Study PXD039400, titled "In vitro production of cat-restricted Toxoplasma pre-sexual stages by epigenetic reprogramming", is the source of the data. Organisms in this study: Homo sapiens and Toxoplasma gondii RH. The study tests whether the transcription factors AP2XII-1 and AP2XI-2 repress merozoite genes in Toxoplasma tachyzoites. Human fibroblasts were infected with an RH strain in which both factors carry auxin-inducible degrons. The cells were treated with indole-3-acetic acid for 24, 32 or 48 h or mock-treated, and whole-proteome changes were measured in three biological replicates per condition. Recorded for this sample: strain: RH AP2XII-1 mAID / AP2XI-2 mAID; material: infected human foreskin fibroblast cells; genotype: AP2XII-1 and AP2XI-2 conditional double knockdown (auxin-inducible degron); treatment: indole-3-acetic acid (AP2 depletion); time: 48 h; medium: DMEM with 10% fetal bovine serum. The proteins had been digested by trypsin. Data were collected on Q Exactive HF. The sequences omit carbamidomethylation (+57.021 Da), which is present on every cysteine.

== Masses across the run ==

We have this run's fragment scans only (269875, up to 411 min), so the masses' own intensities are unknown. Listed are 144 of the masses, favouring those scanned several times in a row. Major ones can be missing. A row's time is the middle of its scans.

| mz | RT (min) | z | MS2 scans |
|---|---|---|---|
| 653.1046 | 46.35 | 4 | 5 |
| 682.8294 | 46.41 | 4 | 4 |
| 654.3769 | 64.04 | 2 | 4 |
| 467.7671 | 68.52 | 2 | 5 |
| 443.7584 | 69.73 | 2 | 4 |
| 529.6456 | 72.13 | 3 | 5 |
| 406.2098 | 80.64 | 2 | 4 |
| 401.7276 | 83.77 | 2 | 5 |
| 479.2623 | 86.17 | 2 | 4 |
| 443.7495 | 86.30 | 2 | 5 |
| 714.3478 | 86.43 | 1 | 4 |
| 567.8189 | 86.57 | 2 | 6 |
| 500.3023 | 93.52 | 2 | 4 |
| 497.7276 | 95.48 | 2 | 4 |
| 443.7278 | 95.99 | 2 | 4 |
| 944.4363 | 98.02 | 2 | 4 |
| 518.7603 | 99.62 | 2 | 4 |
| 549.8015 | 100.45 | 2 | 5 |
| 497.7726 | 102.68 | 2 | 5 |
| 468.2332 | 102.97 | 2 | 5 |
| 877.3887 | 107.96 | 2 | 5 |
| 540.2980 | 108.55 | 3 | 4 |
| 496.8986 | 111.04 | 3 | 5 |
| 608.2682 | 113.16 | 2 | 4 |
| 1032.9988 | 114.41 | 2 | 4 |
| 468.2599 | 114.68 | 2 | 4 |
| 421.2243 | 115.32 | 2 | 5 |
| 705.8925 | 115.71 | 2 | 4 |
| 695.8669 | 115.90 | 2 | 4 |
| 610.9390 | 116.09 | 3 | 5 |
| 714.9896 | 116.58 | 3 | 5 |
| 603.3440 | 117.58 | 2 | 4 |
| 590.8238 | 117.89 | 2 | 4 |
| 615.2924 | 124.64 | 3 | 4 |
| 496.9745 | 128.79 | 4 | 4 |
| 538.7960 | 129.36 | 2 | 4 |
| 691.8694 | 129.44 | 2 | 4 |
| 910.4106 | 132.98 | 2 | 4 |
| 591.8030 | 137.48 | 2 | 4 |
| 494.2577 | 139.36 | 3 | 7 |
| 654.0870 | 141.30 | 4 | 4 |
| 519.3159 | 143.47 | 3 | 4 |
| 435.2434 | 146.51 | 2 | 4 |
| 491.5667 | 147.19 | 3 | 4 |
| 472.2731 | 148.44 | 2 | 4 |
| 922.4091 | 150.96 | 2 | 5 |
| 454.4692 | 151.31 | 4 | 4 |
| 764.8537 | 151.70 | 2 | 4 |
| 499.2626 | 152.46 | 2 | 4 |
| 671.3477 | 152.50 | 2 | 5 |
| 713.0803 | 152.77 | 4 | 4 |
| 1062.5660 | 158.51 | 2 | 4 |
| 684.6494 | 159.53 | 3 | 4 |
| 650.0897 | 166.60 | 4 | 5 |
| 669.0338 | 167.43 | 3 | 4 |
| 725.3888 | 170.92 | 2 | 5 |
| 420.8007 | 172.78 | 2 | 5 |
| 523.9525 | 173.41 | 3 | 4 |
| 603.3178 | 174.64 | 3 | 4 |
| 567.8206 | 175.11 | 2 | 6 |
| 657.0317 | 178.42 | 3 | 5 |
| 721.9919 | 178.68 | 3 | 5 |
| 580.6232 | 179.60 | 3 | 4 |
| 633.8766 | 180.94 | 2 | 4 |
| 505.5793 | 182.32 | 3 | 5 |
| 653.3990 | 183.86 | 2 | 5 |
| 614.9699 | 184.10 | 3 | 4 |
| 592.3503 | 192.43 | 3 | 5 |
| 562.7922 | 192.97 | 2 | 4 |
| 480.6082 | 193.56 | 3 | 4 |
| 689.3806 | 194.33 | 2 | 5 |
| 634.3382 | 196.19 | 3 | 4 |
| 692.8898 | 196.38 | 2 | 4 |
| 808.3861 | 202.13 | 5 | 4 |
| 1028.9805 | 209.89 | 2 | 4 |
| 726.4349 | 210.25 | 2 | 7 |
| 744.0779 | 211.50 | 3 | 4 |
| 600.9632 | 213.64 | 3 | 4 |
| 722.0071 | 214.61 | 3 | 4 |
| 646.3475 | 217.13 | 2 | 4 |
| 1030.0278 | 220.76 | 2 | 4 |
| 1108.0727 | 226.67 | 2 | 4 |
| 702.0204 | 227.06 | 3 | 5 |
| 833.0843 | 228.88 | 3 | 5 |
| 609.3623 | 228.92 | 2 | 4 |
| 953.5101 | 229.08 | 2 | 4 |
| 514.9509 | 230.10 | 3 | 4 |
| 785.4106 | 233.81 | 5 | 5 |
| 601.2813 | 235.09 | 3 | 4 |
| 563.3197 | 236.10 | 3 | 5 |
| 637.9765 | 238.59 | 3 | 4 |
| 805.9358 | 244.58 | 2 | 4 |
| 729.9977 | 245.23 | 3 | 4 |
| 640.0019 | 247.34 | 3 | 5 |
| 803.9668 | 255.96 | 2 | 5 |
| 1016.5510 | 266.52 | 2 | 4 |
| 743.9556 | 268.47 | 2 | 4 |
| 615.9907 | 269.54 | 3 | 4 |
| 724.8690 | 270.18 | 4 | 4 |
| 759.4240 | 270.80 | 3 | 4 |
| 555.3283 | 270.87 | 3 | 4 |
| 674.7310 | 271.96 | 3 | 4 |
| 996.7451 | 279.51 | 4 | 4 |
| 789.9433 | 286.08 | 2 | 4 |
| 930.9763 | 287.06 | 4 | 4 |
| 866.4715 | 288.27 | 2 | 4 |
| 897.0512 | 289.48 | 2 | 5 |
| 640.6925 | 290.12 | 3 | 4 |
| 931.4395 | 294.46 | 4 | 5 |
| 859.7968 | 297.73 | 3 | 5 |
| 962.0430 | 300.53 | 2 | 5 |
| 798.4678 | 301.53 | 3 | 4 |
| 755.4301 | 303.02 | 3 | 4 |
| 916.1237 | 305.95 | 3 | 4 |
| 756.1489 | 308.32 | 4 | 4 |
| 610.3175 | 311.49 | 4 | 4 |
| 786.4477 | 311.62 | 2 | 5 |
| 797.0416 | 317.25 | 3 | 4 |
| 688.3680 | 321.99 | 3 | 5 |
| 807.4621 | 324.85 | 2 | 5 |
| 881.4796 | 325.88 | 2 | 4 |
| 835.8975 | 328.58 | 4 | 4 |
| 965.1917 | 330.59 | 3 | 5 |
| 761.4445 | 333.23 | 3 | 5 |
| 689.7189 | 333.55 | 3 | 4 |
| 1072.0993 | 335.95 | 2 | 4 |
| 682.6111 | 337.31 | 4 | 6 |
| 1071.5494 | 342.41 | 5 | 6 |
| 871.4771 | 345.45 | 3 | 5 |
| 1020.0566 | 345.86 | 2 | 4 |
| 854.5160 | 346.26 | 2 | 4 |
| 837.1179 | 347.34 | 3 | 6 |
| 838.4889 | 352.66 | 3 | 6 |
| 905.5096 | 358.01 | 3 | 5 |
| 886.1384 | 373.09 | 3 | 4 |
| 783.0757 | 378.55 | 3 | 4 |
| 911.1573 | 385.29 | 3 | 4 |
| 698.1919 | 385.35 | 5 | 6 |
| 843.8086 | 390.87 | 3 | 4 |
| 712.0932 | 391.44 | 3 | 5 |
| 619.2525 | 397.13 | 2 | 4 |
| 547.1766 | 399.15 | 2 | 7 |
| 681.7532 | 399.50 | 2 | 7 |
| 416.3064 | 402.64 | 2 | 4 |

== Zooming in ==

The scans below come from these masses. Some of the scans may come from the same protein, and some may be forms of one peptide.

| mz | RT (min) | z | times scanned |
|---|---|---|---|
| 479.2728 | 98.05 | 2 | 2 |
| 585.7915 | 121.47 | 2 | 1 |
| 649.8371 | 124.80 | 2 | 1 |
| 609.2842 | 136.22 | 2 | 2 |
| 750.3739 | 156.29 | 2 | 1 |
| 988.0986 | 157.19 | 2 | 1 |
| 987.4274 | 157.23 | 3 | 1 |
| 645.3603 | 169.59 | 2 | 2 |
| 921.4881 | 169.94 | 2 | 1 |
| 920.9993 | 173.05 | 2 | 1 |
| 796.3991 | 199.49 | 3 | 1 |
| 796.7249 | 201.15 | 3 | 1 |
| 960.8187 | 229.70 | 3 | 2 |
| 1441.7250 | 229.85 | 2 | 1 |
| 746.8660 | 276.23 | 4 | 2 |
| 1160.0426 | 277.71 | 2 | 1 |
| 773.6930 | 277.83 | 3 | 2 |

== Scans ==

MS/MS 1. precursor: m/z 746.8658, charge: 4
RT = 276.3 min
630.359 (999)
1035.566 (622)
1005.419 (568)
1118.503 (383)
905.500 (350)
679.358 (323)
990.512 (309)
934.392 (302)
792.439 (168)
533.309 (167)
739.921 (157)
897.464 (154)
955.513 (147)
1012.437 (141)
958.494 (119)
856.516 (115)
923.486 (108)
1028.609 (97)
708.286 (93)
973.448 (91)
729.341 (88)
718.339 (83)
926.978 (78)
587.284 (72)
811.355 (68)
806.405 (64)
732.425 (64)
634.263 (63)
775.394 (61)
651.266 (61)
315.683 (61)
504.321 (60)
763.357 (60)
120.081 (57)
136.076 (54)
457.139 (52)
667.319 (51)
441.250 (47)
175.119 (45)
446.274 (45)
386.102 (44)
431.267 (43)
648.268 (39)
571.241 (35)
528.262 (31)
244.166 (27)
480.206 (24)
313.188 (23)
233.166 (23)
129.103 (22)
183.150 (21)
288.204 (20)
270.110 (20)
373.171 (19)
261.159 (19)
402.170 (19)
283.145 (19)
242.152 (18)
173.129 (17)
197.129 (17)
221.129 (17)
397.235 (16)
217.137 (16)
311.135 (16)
Possible identities: {"KEDYDGPEAIYFFEDHTALIPSLSAR": "90%"}
From: Putative transmembrane protein (BN1205_027640, A0A125YQ27, Toxoplasma gondii)
Fragment matches: imm F at 120.08; imm Y at 136.08; y1 at 175.12; internal DGP at 270.11; y6++ at 315.68; b3 at 373.17; y4 at 446.27; y5 at 533.31; y6 at 630.36; b5 at 651.27; b6 at 708.29; b8 at 934.39; y17++ at 990.51; b9 at 1005.42; y10 at 1028.61; b10 at 1118.50

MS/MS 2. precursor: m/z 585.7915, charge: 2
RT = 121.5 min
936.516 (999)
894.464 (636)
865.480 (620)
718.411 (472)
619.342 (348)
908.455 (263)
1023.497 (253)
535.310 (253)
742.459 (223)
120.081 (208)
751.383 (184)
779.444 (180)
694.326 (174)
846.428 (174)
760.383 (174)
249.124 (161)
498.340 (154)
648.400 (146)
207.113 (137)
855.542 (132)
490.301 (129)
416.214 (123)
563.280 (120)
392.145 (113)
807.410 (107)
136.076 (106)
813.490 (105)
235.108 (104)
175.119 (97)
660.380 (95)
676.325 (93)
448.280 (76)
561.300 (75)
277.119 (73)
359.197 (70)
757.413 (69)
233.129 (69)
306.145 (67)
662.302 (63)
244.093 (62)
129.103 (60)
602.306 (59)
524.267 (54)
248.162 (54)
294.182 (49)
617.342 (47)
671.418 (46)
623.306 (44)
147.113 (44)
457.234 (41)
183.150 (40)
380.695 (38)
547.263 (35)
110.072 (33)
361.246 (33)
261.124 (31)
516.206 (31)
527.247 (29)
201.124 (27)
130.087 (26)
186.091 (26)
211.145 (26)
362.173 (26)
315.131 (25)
Possible identities: {"FEDMISSLTK": "99%"}
From: YOU2 family C2C2 zinc finger protein (BN1205_010930, B9PV74, Toxoplasma gondii)
Fragment matches: imm F at 120.08; y1-H2O at 129.10; y1-NH3 at 130.09; y1 at 147.11; y2 at 248.16; a2 at 249.12; b2 at 277.12; y3 at 361.25; b3 at 392.15; y4 at 448.28; y5 at 535.31; y6 at 648.40; y7 at 779.44; y8 at 894.46; y9 at 1023.50
Probable co-eluting peptide: AYAFVETLTR/2 at m/z 585.81, with y1 at 175.12; b2 at 235.11; b3 at 306.15; y4 at 490.30; y5 at 619.34; y6 at 718.41; y7 at 865.48; y8 at 936.52

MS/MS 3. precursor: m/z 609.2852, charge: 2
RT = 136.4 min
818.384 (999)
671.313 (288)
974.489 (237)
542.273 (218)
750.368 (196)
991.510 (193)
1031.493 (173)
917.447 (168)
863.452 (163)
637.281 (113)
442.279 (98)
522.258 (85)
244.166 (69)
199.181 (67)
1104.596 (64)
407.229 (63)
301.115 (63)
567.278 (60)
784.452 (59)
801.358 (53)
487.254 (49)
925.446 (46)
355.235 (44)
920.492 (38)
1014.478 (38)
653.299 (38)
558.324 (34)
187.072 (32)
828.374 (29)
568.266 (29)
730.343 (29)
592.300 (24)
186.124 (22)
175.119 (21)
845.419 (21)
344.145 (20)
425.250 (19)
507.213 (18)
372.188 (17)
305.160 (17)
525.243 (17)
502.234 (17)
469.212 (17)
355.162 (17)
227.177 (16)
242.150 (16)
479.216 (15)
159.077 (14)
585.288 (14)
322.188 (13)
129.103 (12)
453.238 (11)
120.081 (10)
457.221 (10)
Possible identities: {"GENVFEGYFR": "99%"}
From: AMP-binding enzyme domain-containing protein (TGVEG_310080, A0A125YRV1, Toxoplasma gondii)
Fragment matches: imm F at 120.08; a2 at 159.08; y1 at 175.12; b2 at 187.07; b3 at 301.12; y2-NH3 at 305.16; y2 at 322.19; y4-NH3 at 525.24; y4 at 542.27; y5-H2O at 653.30; y5 at 671.31; y6-NH3 at 801.36; y6 at 818.38; y7 at 917.45; y8-NH3 at 1014.48; y8 at 1031.49

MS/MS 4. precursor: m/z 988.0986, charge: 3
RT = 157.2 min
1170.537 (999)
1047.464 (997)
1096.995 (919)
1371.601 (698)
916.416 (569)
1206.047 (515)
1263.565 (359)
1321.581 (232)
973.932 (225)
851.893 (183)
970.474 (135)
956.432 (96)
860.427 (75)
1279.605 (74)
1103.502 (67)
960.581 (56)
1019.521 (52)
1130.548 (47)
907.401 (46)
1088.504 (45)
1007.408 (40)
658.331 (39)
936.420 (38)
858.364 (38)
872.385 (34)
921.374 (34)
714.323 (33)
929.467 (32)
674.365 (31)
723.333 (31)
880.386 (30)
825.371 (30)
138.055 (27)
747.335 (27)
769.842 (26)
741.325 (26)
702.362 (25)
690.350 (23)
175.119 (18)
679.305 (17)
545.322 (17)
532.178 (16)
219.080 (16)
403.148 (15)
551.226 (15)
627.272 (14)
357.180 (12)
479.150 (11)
Possible identities: {"AM(+15.99)TDDAFVFDEQEEGRDQGEEAIWR selected as M+2": "99%"}
From: AMP-binding enzyme domain-containing protein (TGVEG_310080, A0A125YRV1, Toxoplasma gondii)
Fragment matches: y1 at 175.12; b2 at 219.08; internal TDDA at 403.15; y4 at 545.32; y5 at 674.37; y14++ at 851.89; y7 at 860.43; y15-H2O++ at 907.40; y15++ at 916.42; y8-H2O at 970.47; y16++ at 973.93; y17++ at 1047.46; y18++ at 1097.00; y19++ at 1170.54; y20++ at 1206.05; y21++ at 1263.57; y23++ at 1371.60

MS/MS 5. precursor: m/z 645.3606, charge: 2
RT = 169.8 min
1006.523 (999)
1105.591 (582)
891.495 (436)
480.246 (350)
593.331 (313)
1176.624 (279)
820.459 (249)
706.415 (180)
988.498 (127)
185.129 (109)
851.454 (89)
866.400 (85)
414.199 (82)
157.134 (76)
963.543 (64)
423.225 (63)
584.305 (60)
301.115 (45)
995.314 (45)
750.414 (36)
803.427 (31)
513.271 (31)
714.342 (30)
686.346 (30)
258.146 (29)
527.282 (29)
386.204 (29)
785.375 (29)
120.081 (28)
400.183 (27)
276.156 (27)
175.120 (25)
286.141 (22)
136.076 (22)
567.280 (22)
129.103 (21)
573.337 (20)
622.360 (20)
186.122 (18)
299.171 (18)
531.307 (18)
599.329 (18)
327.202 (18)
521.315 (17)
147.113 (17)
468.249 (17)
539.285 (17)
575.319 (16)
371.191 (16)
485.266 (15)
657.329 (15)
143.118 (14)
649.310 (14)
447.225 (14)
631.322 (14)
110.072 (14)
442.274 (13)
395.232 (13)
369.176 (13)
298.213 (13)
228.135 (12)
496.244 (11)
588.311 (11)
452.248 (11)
Possible identities: {"LAVDANLLGFEK": "99%"}
From: AMP-binding enzyme domain-containing protein (TGVEG_310080, A0A125YRV1, Toxoplasma gondii)
Fragment matches: imm F at 120.08; y1-H2O at 129.10; y1 at 147.11; a2 at 157.13; b2 at 185.13; internal NL at 228.14; y2-H2O at 258.15; y2 at 276.16; internal AVD at 286.14; internal ANL at 299.17; internal DAN at 301.12; internal VDAN at 400.18; internal DANL at 414.20; y3 at 423.23; internal LGFE at 447.23; b5-H2O at 452.25; y4 at 480.25; b6-NH3 at 567.28; y5-H2O at 575.32; b6 at 584.31; y5 at 593.33; y6 at 706.42; y7-NH3 at 803.43; y7 at 820.46; y8 at 891.50; y9 at 1006.52; y10 at 1105.59; y11 at 1176.62

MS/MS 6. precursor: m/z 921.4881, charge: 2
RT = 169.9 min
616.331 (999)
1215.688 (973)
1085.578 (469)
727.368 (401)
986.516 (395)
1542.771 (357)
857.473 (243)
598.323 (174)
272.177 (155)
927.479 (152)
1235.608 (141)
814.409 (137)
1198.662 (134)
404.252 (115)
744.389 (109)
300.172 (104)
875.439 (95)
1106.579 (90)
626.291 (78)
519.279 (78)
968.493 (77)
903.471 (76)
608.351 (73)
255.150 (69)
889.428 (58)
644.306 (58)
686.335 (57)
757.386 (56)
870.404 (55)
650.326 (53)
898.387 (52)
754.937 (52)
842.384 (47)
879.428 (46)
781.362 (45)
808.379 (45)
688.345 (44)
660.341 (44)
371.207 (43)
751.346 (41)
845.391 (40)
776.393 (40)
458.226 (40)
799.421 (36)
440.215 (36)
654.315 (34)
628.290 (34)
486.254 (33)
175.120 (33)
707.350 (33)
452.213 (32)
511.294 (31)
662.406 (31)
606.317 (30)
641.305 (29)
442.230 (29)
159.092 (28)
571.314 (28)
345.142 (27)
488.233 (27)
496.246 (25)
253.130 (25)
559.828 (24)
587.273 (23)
Possible identities: {"WLATGDIVEIQPN(+0.98)GSIK": "95%"}
From: AMP-binding enzyme domain-containing protein (TGVEG_310080, A0A125YRV1, Toxoplasma gondii)
Fragment matches: imm W at 159.09; a2 at 272.18; b2 at 300.17; internal ATGD at 345.14; b3 at 371.21; y4 at 404.25; y5 at 519.28; y6-H2O at 598.32; y6 at 616.33; b6-H2O at 626.29; b6 at 644.31; y7-NH3 at 727.37; y7 at 744.39; b7 at 757.39; y8 at 857.47; y9-H2O at 968.49; y9 at 986.52; y10 at 1085.58; y11 at 1198.66; y15 at 1542.77

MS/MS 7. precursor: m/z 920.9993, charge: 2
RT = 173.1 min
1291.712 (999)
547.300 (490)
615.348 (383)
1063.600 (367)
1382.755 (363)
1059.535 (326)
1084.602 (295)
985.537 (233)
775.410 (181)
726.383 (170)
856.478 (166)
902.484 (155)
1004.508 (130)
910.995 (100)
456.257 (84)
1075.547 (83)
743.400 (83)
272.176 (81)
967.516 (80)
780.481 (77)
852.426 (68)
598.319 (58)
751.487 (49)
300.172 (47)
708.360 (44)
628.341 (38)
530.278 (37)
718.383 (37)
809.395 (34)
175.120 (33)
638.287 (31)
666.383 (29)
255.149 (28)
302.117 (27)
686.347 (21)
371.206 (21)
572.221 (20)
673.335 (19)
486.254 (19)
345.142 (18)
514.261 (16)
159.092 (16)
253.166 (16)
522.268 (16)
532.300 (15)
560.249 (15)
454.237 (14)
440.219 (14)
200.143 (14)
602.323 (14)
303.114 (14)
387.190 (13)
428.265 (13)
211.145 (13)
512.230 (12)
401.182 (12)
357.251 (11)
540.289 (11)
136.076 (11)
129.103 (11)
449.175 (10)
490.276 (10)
Against scan 6, this peptide measures about 0.98 Da lighter. Recurring here: that scan's b2 and b3. Moved by the same mass: scan 6's y6 to 615.35, y7 to 743.40, y8 to 856.48, y9 to 985.54, y10 to 1084.60.
Possible identities: {"WLATGDIVEIQPNGSIK": "90%"}
From: AMP-binding enzyme domain-containing protein (TGVEG_310080, A0A125YRV1, Toxoplasma gondii)
Fragment matches: y1-H2O at 129.10; imm W at 159.09; a2 at 272.18; b2 at 300.17; internal ATGD at 345.14; b3 at 371.21; internal TGDI at 387.19; b4-H2O at 454.24; y6-NH3 at 598.32; y6 at 615.35; y7-NH3 at 726.38; y7 at 743.40; y8 at 856.48; y9-H2O at 967.52; y9 at 985.54; y10 at 1084.60

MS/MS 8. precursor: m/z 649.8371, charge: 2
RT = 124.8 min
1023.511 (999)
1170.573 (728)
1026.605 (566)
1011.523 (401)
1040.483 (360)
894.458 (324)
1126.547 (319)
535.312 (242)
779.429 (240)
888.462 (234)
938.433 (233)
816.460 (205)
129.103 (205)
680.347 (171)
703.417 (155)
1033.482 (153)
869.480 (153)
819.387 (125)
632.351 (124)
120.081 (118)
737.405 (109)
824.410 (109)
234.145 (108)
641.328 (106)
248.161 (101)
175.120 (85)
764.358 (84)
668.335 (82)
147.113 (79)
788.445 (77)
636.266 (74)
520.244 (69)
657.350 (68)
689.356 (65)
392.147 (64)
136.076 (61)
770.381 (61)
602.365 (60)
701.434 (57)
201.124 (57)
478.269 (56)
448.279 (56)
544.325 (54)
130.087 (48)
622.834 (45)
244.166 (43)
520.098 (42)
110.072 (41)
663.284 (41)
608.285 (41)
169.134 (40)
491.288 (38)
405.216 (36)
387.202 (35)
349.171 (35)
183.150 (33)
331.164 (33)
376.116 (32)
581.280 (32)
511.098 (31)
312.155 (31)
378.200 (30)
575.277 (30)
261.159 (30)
Against scan 2, the neutral mass is about 128.09 Da heavier. The peaks in common include that scan's y1, y2, y4, y5, y7, y8 and y9. Shifted by that mass: scan 2's b2 to 405.22 (b3 here), b3 to 520.24 (b4 here).
Possible identities: {"KFEDMISSLTK": "99%"}
From: YOU2 family C2C2 zinc finger protein (BN1205_010930, B9PV74, Toxoplasma gondii)
Fragment matches: imm F at 120.08; y1-H2O at 129.10; y1-NH3 at 130.09; y1 at 147.11; internal IS at 201.12; y2 at 248.16; internal EDM at 376.12; b3-H2O at 387.20; internal FED at 392.15; b3 at 405.22; y4 at 448.28; b4 at 520.24; y5 at 535.31; precursor-NH3++ at 641.33; b6 at 764.36; y7 at 779.43; y8 at 894.46; b8 at 938.43; y9 at 1023.51; y10 at 1170.57

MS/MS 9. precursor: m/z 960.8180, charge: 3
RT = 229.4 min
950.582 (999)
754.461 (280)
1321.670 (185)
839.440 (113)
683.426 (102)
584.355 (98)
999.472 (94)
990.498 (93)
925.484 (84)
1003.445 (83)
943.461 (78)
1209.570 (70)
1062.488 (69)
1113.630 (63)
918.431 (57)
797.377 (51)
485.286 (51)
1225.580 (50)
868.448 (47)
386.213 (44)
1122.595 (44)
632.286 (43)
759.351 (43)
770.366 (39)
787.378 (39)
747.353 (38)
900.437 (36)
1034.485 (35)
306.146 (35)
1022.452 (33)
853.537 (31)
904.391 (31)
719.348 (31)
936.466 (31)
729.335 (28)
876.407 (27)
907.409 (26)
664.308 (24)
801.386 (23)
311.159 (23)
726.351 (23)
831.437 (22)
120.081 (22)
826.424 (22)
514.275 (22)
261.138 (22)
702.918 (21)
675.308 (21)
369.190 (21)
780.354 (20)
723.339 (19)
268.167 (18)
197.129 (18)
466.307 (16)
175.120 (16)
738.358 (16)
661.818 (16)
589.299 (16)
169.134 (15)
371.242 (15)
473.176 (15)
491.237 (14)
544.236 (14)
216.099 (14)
Possible identities: {"SAFVDNIFVHGYDSQSYPVAVVVPNR": "90%"}
From: AMP-binding enzyme domain-containing protein (TGVEG_310080, A0A125YRV1, Toxoplasma gondii)
Fragment matches: imm F at 120.08; internal PV-CO at 169.13; y1 at 175.12; internal PV at 197.13; internal SQ at 216.10; internal PVA at 268.17; b3 at 306.15; y3-NH3 at 369.19; y3 at 386.21; internal PVAVV at 466.31; internal HGYD at 473.18; y4 at 485.29; y5 at 584.36; y6 at 683.43; y7 at 754.46; y8 at 853.54; y9 at 950.58

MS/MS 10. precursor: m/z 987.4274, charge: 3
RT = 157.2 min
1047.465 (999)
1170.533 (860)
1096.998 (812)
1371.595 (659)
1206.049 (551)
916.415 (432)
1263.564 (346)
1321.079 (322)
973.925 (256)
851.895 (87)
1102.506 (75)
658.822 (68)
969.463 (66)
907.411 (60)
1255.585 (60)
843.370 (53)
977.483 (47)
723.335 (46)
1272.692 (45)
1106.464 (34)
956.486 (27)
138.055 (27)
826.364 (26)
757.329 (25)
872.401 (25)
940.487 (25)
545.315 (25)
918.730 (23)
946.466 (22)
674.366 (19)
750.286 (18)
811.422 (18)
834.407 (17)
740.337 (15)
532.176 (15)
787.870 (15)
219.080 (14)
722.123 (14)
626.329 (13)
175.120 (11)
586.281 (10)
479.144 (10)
Possible identities: {"AM(+15.99)TDDAFVFDEQEEGRDQGEEAIWR": "99%"}
From: AMP-binding enzyme domain-containing protein (TGVEG_310080, A0A125YRV1, Toxoplasma gondii)
Fragment matches: y1 at 175.12; b2 at 219.08; internal M(+15.99)TDD at 479.14; b5-H2O at 532.18; y4 at 545.32; y11++ at 658.82; y5 at 674.37; y13++ at 787.87; y14++ at 851.90; y15-H2O++ at 907.41; y15++ at 916.42; y16++ at 973.93; y17++ at 1047.47; y18++ at 1097.00; y19++ at 1170.53; y20++ at 1206.05; y21++ at 1263.56; y22++ at 1321.08; y23++ at 1371.60

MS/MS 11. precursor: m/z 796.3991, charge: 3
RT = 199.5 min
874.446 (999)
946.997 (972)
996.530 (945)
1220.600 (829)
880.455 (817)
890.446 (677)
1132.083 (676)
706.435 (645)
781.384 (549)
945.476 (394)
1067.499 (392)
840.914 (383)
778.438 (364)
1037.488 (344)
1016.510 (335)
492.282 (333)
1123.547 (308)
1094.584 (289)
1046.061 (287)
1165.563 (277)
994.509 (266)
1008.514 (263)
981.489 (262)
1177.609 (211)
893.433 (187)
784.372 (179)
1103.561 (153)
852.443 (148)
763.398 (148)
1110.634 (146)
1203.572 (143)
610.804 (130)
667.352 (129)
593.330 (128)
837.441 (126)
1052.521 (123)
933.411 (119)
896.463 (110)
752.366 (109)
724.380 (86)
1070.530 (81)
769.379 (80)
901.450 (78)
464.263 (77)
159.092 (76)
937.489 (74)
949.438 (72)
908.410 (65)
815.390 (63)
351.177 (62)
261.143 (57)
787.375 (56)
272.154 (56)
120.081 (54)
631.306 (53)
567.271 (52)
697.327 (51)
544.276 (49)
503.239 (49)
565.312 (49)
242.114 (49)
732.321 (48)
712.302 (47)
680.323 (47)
Possible identities: {"NVHLTTDVWTPDNGMLTPTFK": "99%"}
From: AMP-binding enzyme domain-containing protein (TGVEG_310080, A0A125YRV1, Toxoplasma gondii)
Fragment matches: imm F at 120.08; imm W at 159.09; b3 at 351.18; b4 at 464.26; y4 at 492.28; b5 at 565.31; y5 at 593.33; y11++ at 610.80; b7 at 781.38; b8 at 880.46; y9 at 1008.51; y10 at 1123.55; y11-NH3 at 1203.57; y11 at 1220.60

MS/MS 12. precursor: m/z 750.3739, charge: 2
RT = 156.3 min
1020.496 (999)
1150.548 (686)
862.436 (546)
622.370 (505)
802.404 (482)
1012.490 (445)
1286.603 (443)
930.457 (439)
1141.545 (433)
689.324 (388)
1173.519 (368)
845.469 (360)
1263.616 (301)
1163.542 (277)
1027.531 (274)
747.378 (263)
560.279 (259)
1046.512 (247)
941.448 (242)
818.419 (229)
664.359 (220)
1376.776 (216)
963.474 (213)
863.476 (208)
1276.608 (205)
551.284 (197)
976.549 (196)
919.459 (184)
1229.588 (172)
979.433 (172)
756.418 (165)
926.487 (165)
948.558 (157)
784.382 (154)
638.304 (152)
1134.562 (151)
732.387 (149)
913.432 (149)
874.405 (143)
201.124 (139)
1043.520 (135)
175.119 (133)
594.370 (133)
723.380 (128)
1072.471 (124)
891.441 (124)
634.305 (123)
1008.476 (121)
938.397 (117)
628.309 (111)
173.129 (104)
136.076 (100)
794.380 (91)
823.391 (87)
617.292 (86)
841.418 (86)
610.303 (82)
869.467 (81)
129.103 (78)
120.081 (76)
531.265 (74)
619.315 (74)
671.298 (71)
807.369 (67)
Possible identities: {"VAREPSCPFPSPR": "30%", "RLAM(+15.99)EHRACPSR": "5%"}
The evidence is split between these peptides.
From: RNA pseudouridylate synthase domain-containing protein (BN1205_046710, A0A0F7UUY0, Toxoplasma gondii), if the peptide is right
Fragment matches for the first candidate: imm F at 120.08; y1 at 175.12; b10 at 1141.55; y10 at 1173.52

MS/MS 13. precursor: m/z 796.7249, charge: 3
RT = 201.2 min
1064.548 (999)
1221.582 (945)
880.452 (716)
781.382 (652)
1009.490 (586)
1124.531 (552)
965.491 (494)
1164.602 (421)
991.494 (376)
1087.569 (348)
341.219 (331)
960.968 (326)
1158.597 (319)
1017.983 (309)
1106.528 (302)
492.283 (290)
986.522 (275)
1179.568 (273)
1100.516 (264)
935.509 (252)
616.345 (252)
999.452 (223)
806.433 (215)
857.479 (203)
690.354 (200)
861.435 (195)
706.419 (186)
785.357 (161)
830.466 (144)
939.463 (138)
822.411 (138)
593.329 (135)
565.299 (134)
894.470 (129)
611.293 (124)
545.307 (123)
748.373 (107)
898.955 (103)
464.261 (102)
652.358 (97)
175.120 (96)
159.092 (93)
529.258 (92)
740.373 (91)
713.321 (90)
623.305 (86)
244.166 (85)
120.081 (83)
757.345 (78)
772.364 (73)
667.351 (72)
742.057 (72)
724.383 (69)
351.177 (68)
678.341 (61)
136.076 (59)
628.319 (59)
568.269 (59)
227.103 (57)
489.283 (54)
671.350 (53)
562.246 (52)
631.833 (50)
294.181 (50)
Compared with scan 11, the neutral mass is about 0.98 Da heavier. Shared peaks include that scan's b3, b4, b7, b8, y4 and y5. Shifted by that mass, divided by the ion's charge: that scan's y9 to 1009.49, y10 to 1124.53, y11 to 1221.58, y11++ to 611.29.
Possible identities: {"NVHLTTDVWTPDN(+0.98)GMLTPTFK": "98%"}
From: AMP-binding enzyme domain-containing protein (TGVEG_310080, A0A125YRV1, Toxoplasma gondii)
Fragment matches: imm F at 120.08; imm W at 159.09; y2 at 294.18; b3 at 351.18; b4 at 464.26; y4 at 492.28; y5 at 593.33; y11++ at 611.29; y6 at 706.42; b7 at 781.38; b8 at 880.45; y8 at 894.47; y9-H2O at 991.49; y9 at 1009.49; y10-H2O at 1106.53; y10 at 1124.53; y11 at 1221.58

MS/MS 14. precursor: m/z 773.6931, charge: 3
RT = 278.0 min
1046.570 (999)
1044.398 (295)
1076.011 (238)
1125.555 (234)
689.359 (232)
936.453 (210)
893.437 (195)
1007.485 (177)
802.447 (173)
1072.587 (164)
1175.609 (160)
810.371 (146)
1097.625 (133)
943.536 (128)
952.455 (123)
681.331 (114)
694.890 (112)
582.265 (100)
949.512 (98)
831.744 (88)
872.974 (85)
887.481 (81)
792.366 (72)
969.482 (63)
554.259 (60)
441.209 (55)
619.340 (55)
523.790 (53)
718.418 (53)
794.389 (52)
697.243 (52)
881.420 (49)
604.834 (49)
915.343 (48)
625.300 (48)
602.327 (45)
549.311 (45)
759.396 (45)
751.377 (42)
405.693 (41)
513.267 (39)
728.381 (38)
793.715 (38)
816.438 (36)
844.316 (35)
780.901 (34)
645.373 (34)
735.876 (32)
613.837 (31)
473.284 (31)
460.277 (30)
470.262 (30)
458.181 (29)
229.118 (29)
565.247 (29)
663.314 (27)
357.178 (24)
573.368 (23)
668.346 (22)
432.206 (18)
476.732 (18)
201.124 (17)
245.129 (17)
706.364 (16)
Possible identities: {"CFTQCFAEVEPFLSEVAQR selected as M+1": "99%"}
From: YOU2 family C2C2 zinc finger protein (BN1205_010930, B9PV74, Toxoplasma gondii)
Fragment matches: y4 at 473.28; y9++ at 523.79; y5 at 602.33; y6 at 689.36; b5 at 697.24; y7 at 802.45; b6 at 844.32; b7 at 915.34; y8 at 949.51; b8 at 1044.40; y9 at 1046.57; y10 at 1175.61

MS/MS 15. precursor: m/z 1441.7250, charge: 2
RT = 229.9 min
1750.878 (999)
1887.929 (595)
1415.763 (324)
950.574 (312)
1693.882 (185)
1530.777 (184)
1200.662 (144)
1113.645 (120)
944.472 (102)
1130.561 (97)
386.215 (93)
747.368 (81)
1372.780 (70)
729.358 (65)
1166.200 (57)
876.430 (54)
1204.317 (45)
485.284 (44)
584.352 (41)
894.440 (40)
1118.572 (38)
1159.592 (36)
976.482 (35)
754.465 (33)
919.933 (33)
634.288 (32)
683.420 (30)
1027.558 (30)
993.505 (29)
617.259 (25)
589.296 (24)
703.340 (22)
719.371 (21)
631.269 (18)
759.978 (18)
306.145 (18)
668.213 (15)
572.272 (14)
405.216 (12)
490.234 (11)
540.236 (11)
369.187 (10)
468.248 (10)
Possible identities: {"SAFVDNIFVHGYDSQSYPVAVVVPNR selected as M+2": "99%"}
From: AMP-binding enzyme domain-containing protein (TGVEG_310080, A0A125YRV1, Toxoplasma gondii)
Fragment matches: b3 at 306.15; y3-NH3 at 369.19; y3 at 386.22; b4 at 405.22; y4 at 485.28; internal DNIF at 490.23; y5 at 584.35; b6-NH3 at 617.26; b6 at 634.29; y6 at 683.42; a7 at 719.37; b7-H2O at 729.36; b7 at 747.37; y7 at 754.47; b8-H2O at 876.43; b8 at 894.44; y17++ at 944.47; y9 at 950.57; b9-NH3 at 976.48; b9 at 993.51; y10 at 1113.65; b10 at 1130.56; y11 at 1200.66; y13 at 1415.76; y14 at 1530.78; y16 at 1750.88; y17 at 1887.93

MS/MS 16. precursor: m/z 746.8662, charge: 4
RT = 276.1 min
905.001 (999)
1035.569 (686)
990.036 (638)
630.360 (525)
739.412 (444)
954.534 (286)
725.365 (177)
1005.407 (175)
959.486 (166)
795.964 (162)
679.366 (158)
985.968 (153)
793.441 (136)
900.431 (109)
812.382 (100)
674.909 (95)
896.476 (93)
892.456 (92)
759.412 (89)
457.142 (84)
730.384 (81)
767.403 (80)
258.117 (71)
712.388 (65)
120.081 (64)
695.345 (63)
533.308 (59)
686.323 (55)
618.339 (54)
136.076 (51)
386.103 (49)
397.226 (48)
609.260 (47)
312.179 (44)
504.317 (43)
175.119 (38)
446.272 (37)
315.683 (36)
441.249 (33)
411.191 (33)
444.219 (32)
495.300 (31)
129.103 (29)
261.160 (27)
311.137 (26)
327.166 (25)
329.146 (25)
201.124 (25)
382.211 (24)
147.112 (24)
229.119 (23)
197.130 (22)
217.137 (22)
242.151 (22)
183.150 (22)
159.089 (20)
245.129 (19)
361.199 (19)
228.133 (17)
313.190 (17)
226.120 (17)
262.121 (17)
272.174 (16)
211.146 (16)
Same precursor as scan 1 and at about the same time. Recurring here: scan 1's b9, y1, y4, y5, y6 and y6++.
Possible identities: {"KEDYDGPEAIYFFEDHTALIPSLSAR": "60%"}
From: Putative transmembrane protein (BN1205_027640, A0A125YQ27, Toxoplasma gondii), if the peptide is right
Fragment matches: imm F at 120.08; imm Y at 136.08; y1 at 175.12; y6++ at 315.68; y4 at 446.27; y5 at 533.31; y6 at 630.36; b9 at 1005.41

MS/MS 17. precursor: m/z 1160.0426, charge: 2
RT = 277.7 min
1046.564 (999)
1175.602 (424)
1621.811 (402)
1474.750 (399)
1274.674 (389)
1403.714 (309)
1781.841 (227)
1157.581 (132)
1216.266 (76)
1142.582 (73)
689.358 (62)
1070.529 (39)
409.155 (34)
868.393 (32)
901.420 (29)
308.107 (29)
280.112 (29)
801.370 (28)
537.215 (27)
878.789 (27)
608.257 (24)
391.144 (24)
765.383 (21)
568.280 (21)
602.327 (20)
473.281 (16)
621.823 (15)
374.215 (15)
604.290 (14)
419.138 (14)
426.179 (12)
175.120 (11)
Possible identities: {"CFTQCFAEVEPFLSEVAQR selected as M+1": "99%"}
From: YOU2 family C2C2 zinc finger protein (BN1205_010930, B9PV74, Toxoplasma gondii)
Fragment matches: y1 at 175.12; a2 at 280.11; b2 at 308.11; y3 at 374.22; b3-H2O at 391.14; b3 at 409.16; y4 at 473.28; b4 at 537.22; y5 at 602.33; y6 at 689.36; y9 at 1046.56; y18-H2O++ at 1070.53; y10-H2O at 1157.58; y10 at 1175.60; y11 at 1274.67; y12 at 1403.71; y13 at 1474.75; y14 at 1621.81; y15 at 1781.84

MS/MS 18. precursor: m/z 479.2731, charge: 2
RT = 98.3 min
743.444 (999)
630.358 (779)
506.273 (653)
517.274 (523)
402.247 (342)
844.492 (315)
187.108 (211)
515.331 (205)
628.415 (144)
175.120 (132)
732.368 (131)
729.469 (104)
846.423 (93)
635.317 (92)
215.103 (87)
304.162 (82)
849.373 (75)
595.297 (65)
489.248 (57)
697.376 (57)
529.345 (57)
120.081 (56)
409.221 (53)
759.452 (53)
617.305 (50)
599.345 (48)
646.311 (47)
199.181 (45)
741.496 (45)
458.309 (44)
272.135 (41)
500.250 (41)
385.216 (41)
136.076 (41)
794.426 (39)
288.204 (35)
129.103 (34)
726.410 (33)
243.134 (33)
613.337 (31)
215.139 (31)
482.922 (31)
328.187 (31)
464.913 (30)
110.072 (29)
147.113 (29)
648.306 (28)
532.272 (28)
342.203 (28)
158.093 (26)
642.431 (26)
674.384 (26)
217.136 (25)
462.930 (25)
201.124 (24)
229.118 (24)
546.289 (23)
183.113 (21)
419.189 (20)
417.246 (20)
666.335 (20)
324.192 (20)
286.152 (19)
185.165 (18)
Possible identities: {"DVLLDLNR": "99%"}
From: AMP-binding enzyme domain-containing protein (TGVEG_310080, A0A125YRV1, Toxoplasma gondii)
Fragment matches: y1-NH3 at 158.09; y1 at 175.12; a2 at 187.11; internal LD-CO at 201.12; b2 at 215.10; internal LD at 229.12; y2-NH3 at 272.14; b3 at 328.19; internal LLD at 342.20; y3-NH3 at 385.22; y3 at 402.25; y4-NH3 at 500.25; y4 at 517.27; y5-NH3 at 613.34; y5 at 630.36; y6-NH3 at 726.41; y6 at 743.44

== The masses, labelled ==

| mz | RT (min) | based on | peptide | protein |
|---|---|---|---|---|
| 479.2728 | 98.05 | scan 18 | DVLLDLNR | AMP-binding enzyme domain-containing protein (A0A125YRV1) |
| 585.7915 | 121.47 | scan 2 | FEDMISSLTK | YOU2 family C2C2 zinc finger protein (B9PV74) |
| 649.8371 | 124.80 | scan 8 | KFEDMISSLTK | YOU2 family C2C2 zinc finger protein (B9PV74) |
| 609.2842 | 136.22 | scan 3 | GENVFEGYFR | AMP-binding enzyme domain-containing protein (A0A125YRV1) |
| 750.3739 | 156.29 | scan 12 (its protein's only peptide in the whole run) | VAREPSCPFPSPR (only a guess) | RNA pseudouridylate synthase domain-containing protein (A0A0F7UUY0), if the peptide is right (rests on one peptide) |
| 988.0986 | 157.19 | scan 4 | AM(+15.99)TDDAFVFDEQEEGRDQGEEAIWR selected as M+2 | AMP-binding enzyme domain-containing protein (A0A125YRV1) |
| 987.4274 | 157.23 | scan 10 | AM(+15.99)TDDAFVFDEQEEGRDQGEEAIWR | AMP-binding enzyme domain-containing protein (A0A125YRV1) |
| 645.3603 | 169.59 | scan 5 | LAVDANLLGFEK | AMP-binding enzyme domain-containing protein (A0A125YRV1) |
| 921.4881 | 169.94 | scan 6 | WLATGDIVEIQPN(+0.98)GSIK | AMP-binding enzyme domain-containing protein (A0A125YRV1) |
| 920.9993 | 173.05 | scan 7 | WLATGDIVEIQPNGSIK | AMP-binding enzyme domain-containing protein (A0A125YRV1) |
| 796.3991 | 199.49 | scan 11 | NVHLTTDVWTPDNGMLTPTFK | AMP-binding enzyme domain-containing protein (A0A125YRV1) |
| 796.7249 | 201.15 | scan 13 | NVHLTTDVWTPDN(+0.98)GMLTPTFK | AMP-binding enzyme domain-containing protein (A0A125YRV1) |
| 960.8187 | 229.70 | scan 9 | SAFVDNIFVHGYDSQSYPVAVVVPNR | AMP-binding enzyme domain-containing protein (A0A125YRV1) |
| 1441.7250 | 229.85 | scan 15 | SAFVDNIFVHGYDSQSYPVAVVVPNR selected as M+2 | AMP-binding enzyme domain-containing protein (A0A125YRV1) |
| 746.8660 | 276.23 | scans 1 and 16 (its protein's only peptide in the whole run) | KEDYDGPEAIYFFEDHTALIPSLSAR | Putative transmembrane protein (A0A125YQ27) (rests on one peptide) |
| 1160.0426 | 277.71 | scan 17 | CFTQCFAEVEPFLSEVAQR selected as M+1 | YOU2 family C2C2 zinc finger protein (B9PV74) |
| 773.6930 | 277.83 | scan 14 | CFTQCFAEVEPFLSEVAQR selected as M+1 | YOU2 family C2C2 zinc finger protein (B9PV74) |

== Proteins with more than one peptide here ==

- Scans 2, 8, 14 and 17: 3 peptides of YOU2 family C2C2 zinc finger protein (BN1205_010930, B9PV74, Toxoplasma gondii). These scans cover residues 25-35 and 121-139 of its 149 residues.
- Scans 3, 4, 5, 6, 7, 9, 10, 11, 13, 15 and 18: 7 peptides of AMP-binding enzyme domain-containing protein (TGVEG_310080, A0A125YRV1, Toxoplasma gondii). These scans cover residues 577-586, 589-613, 616-632, 661-686, 722-741 and 744-764 of its 789 residues.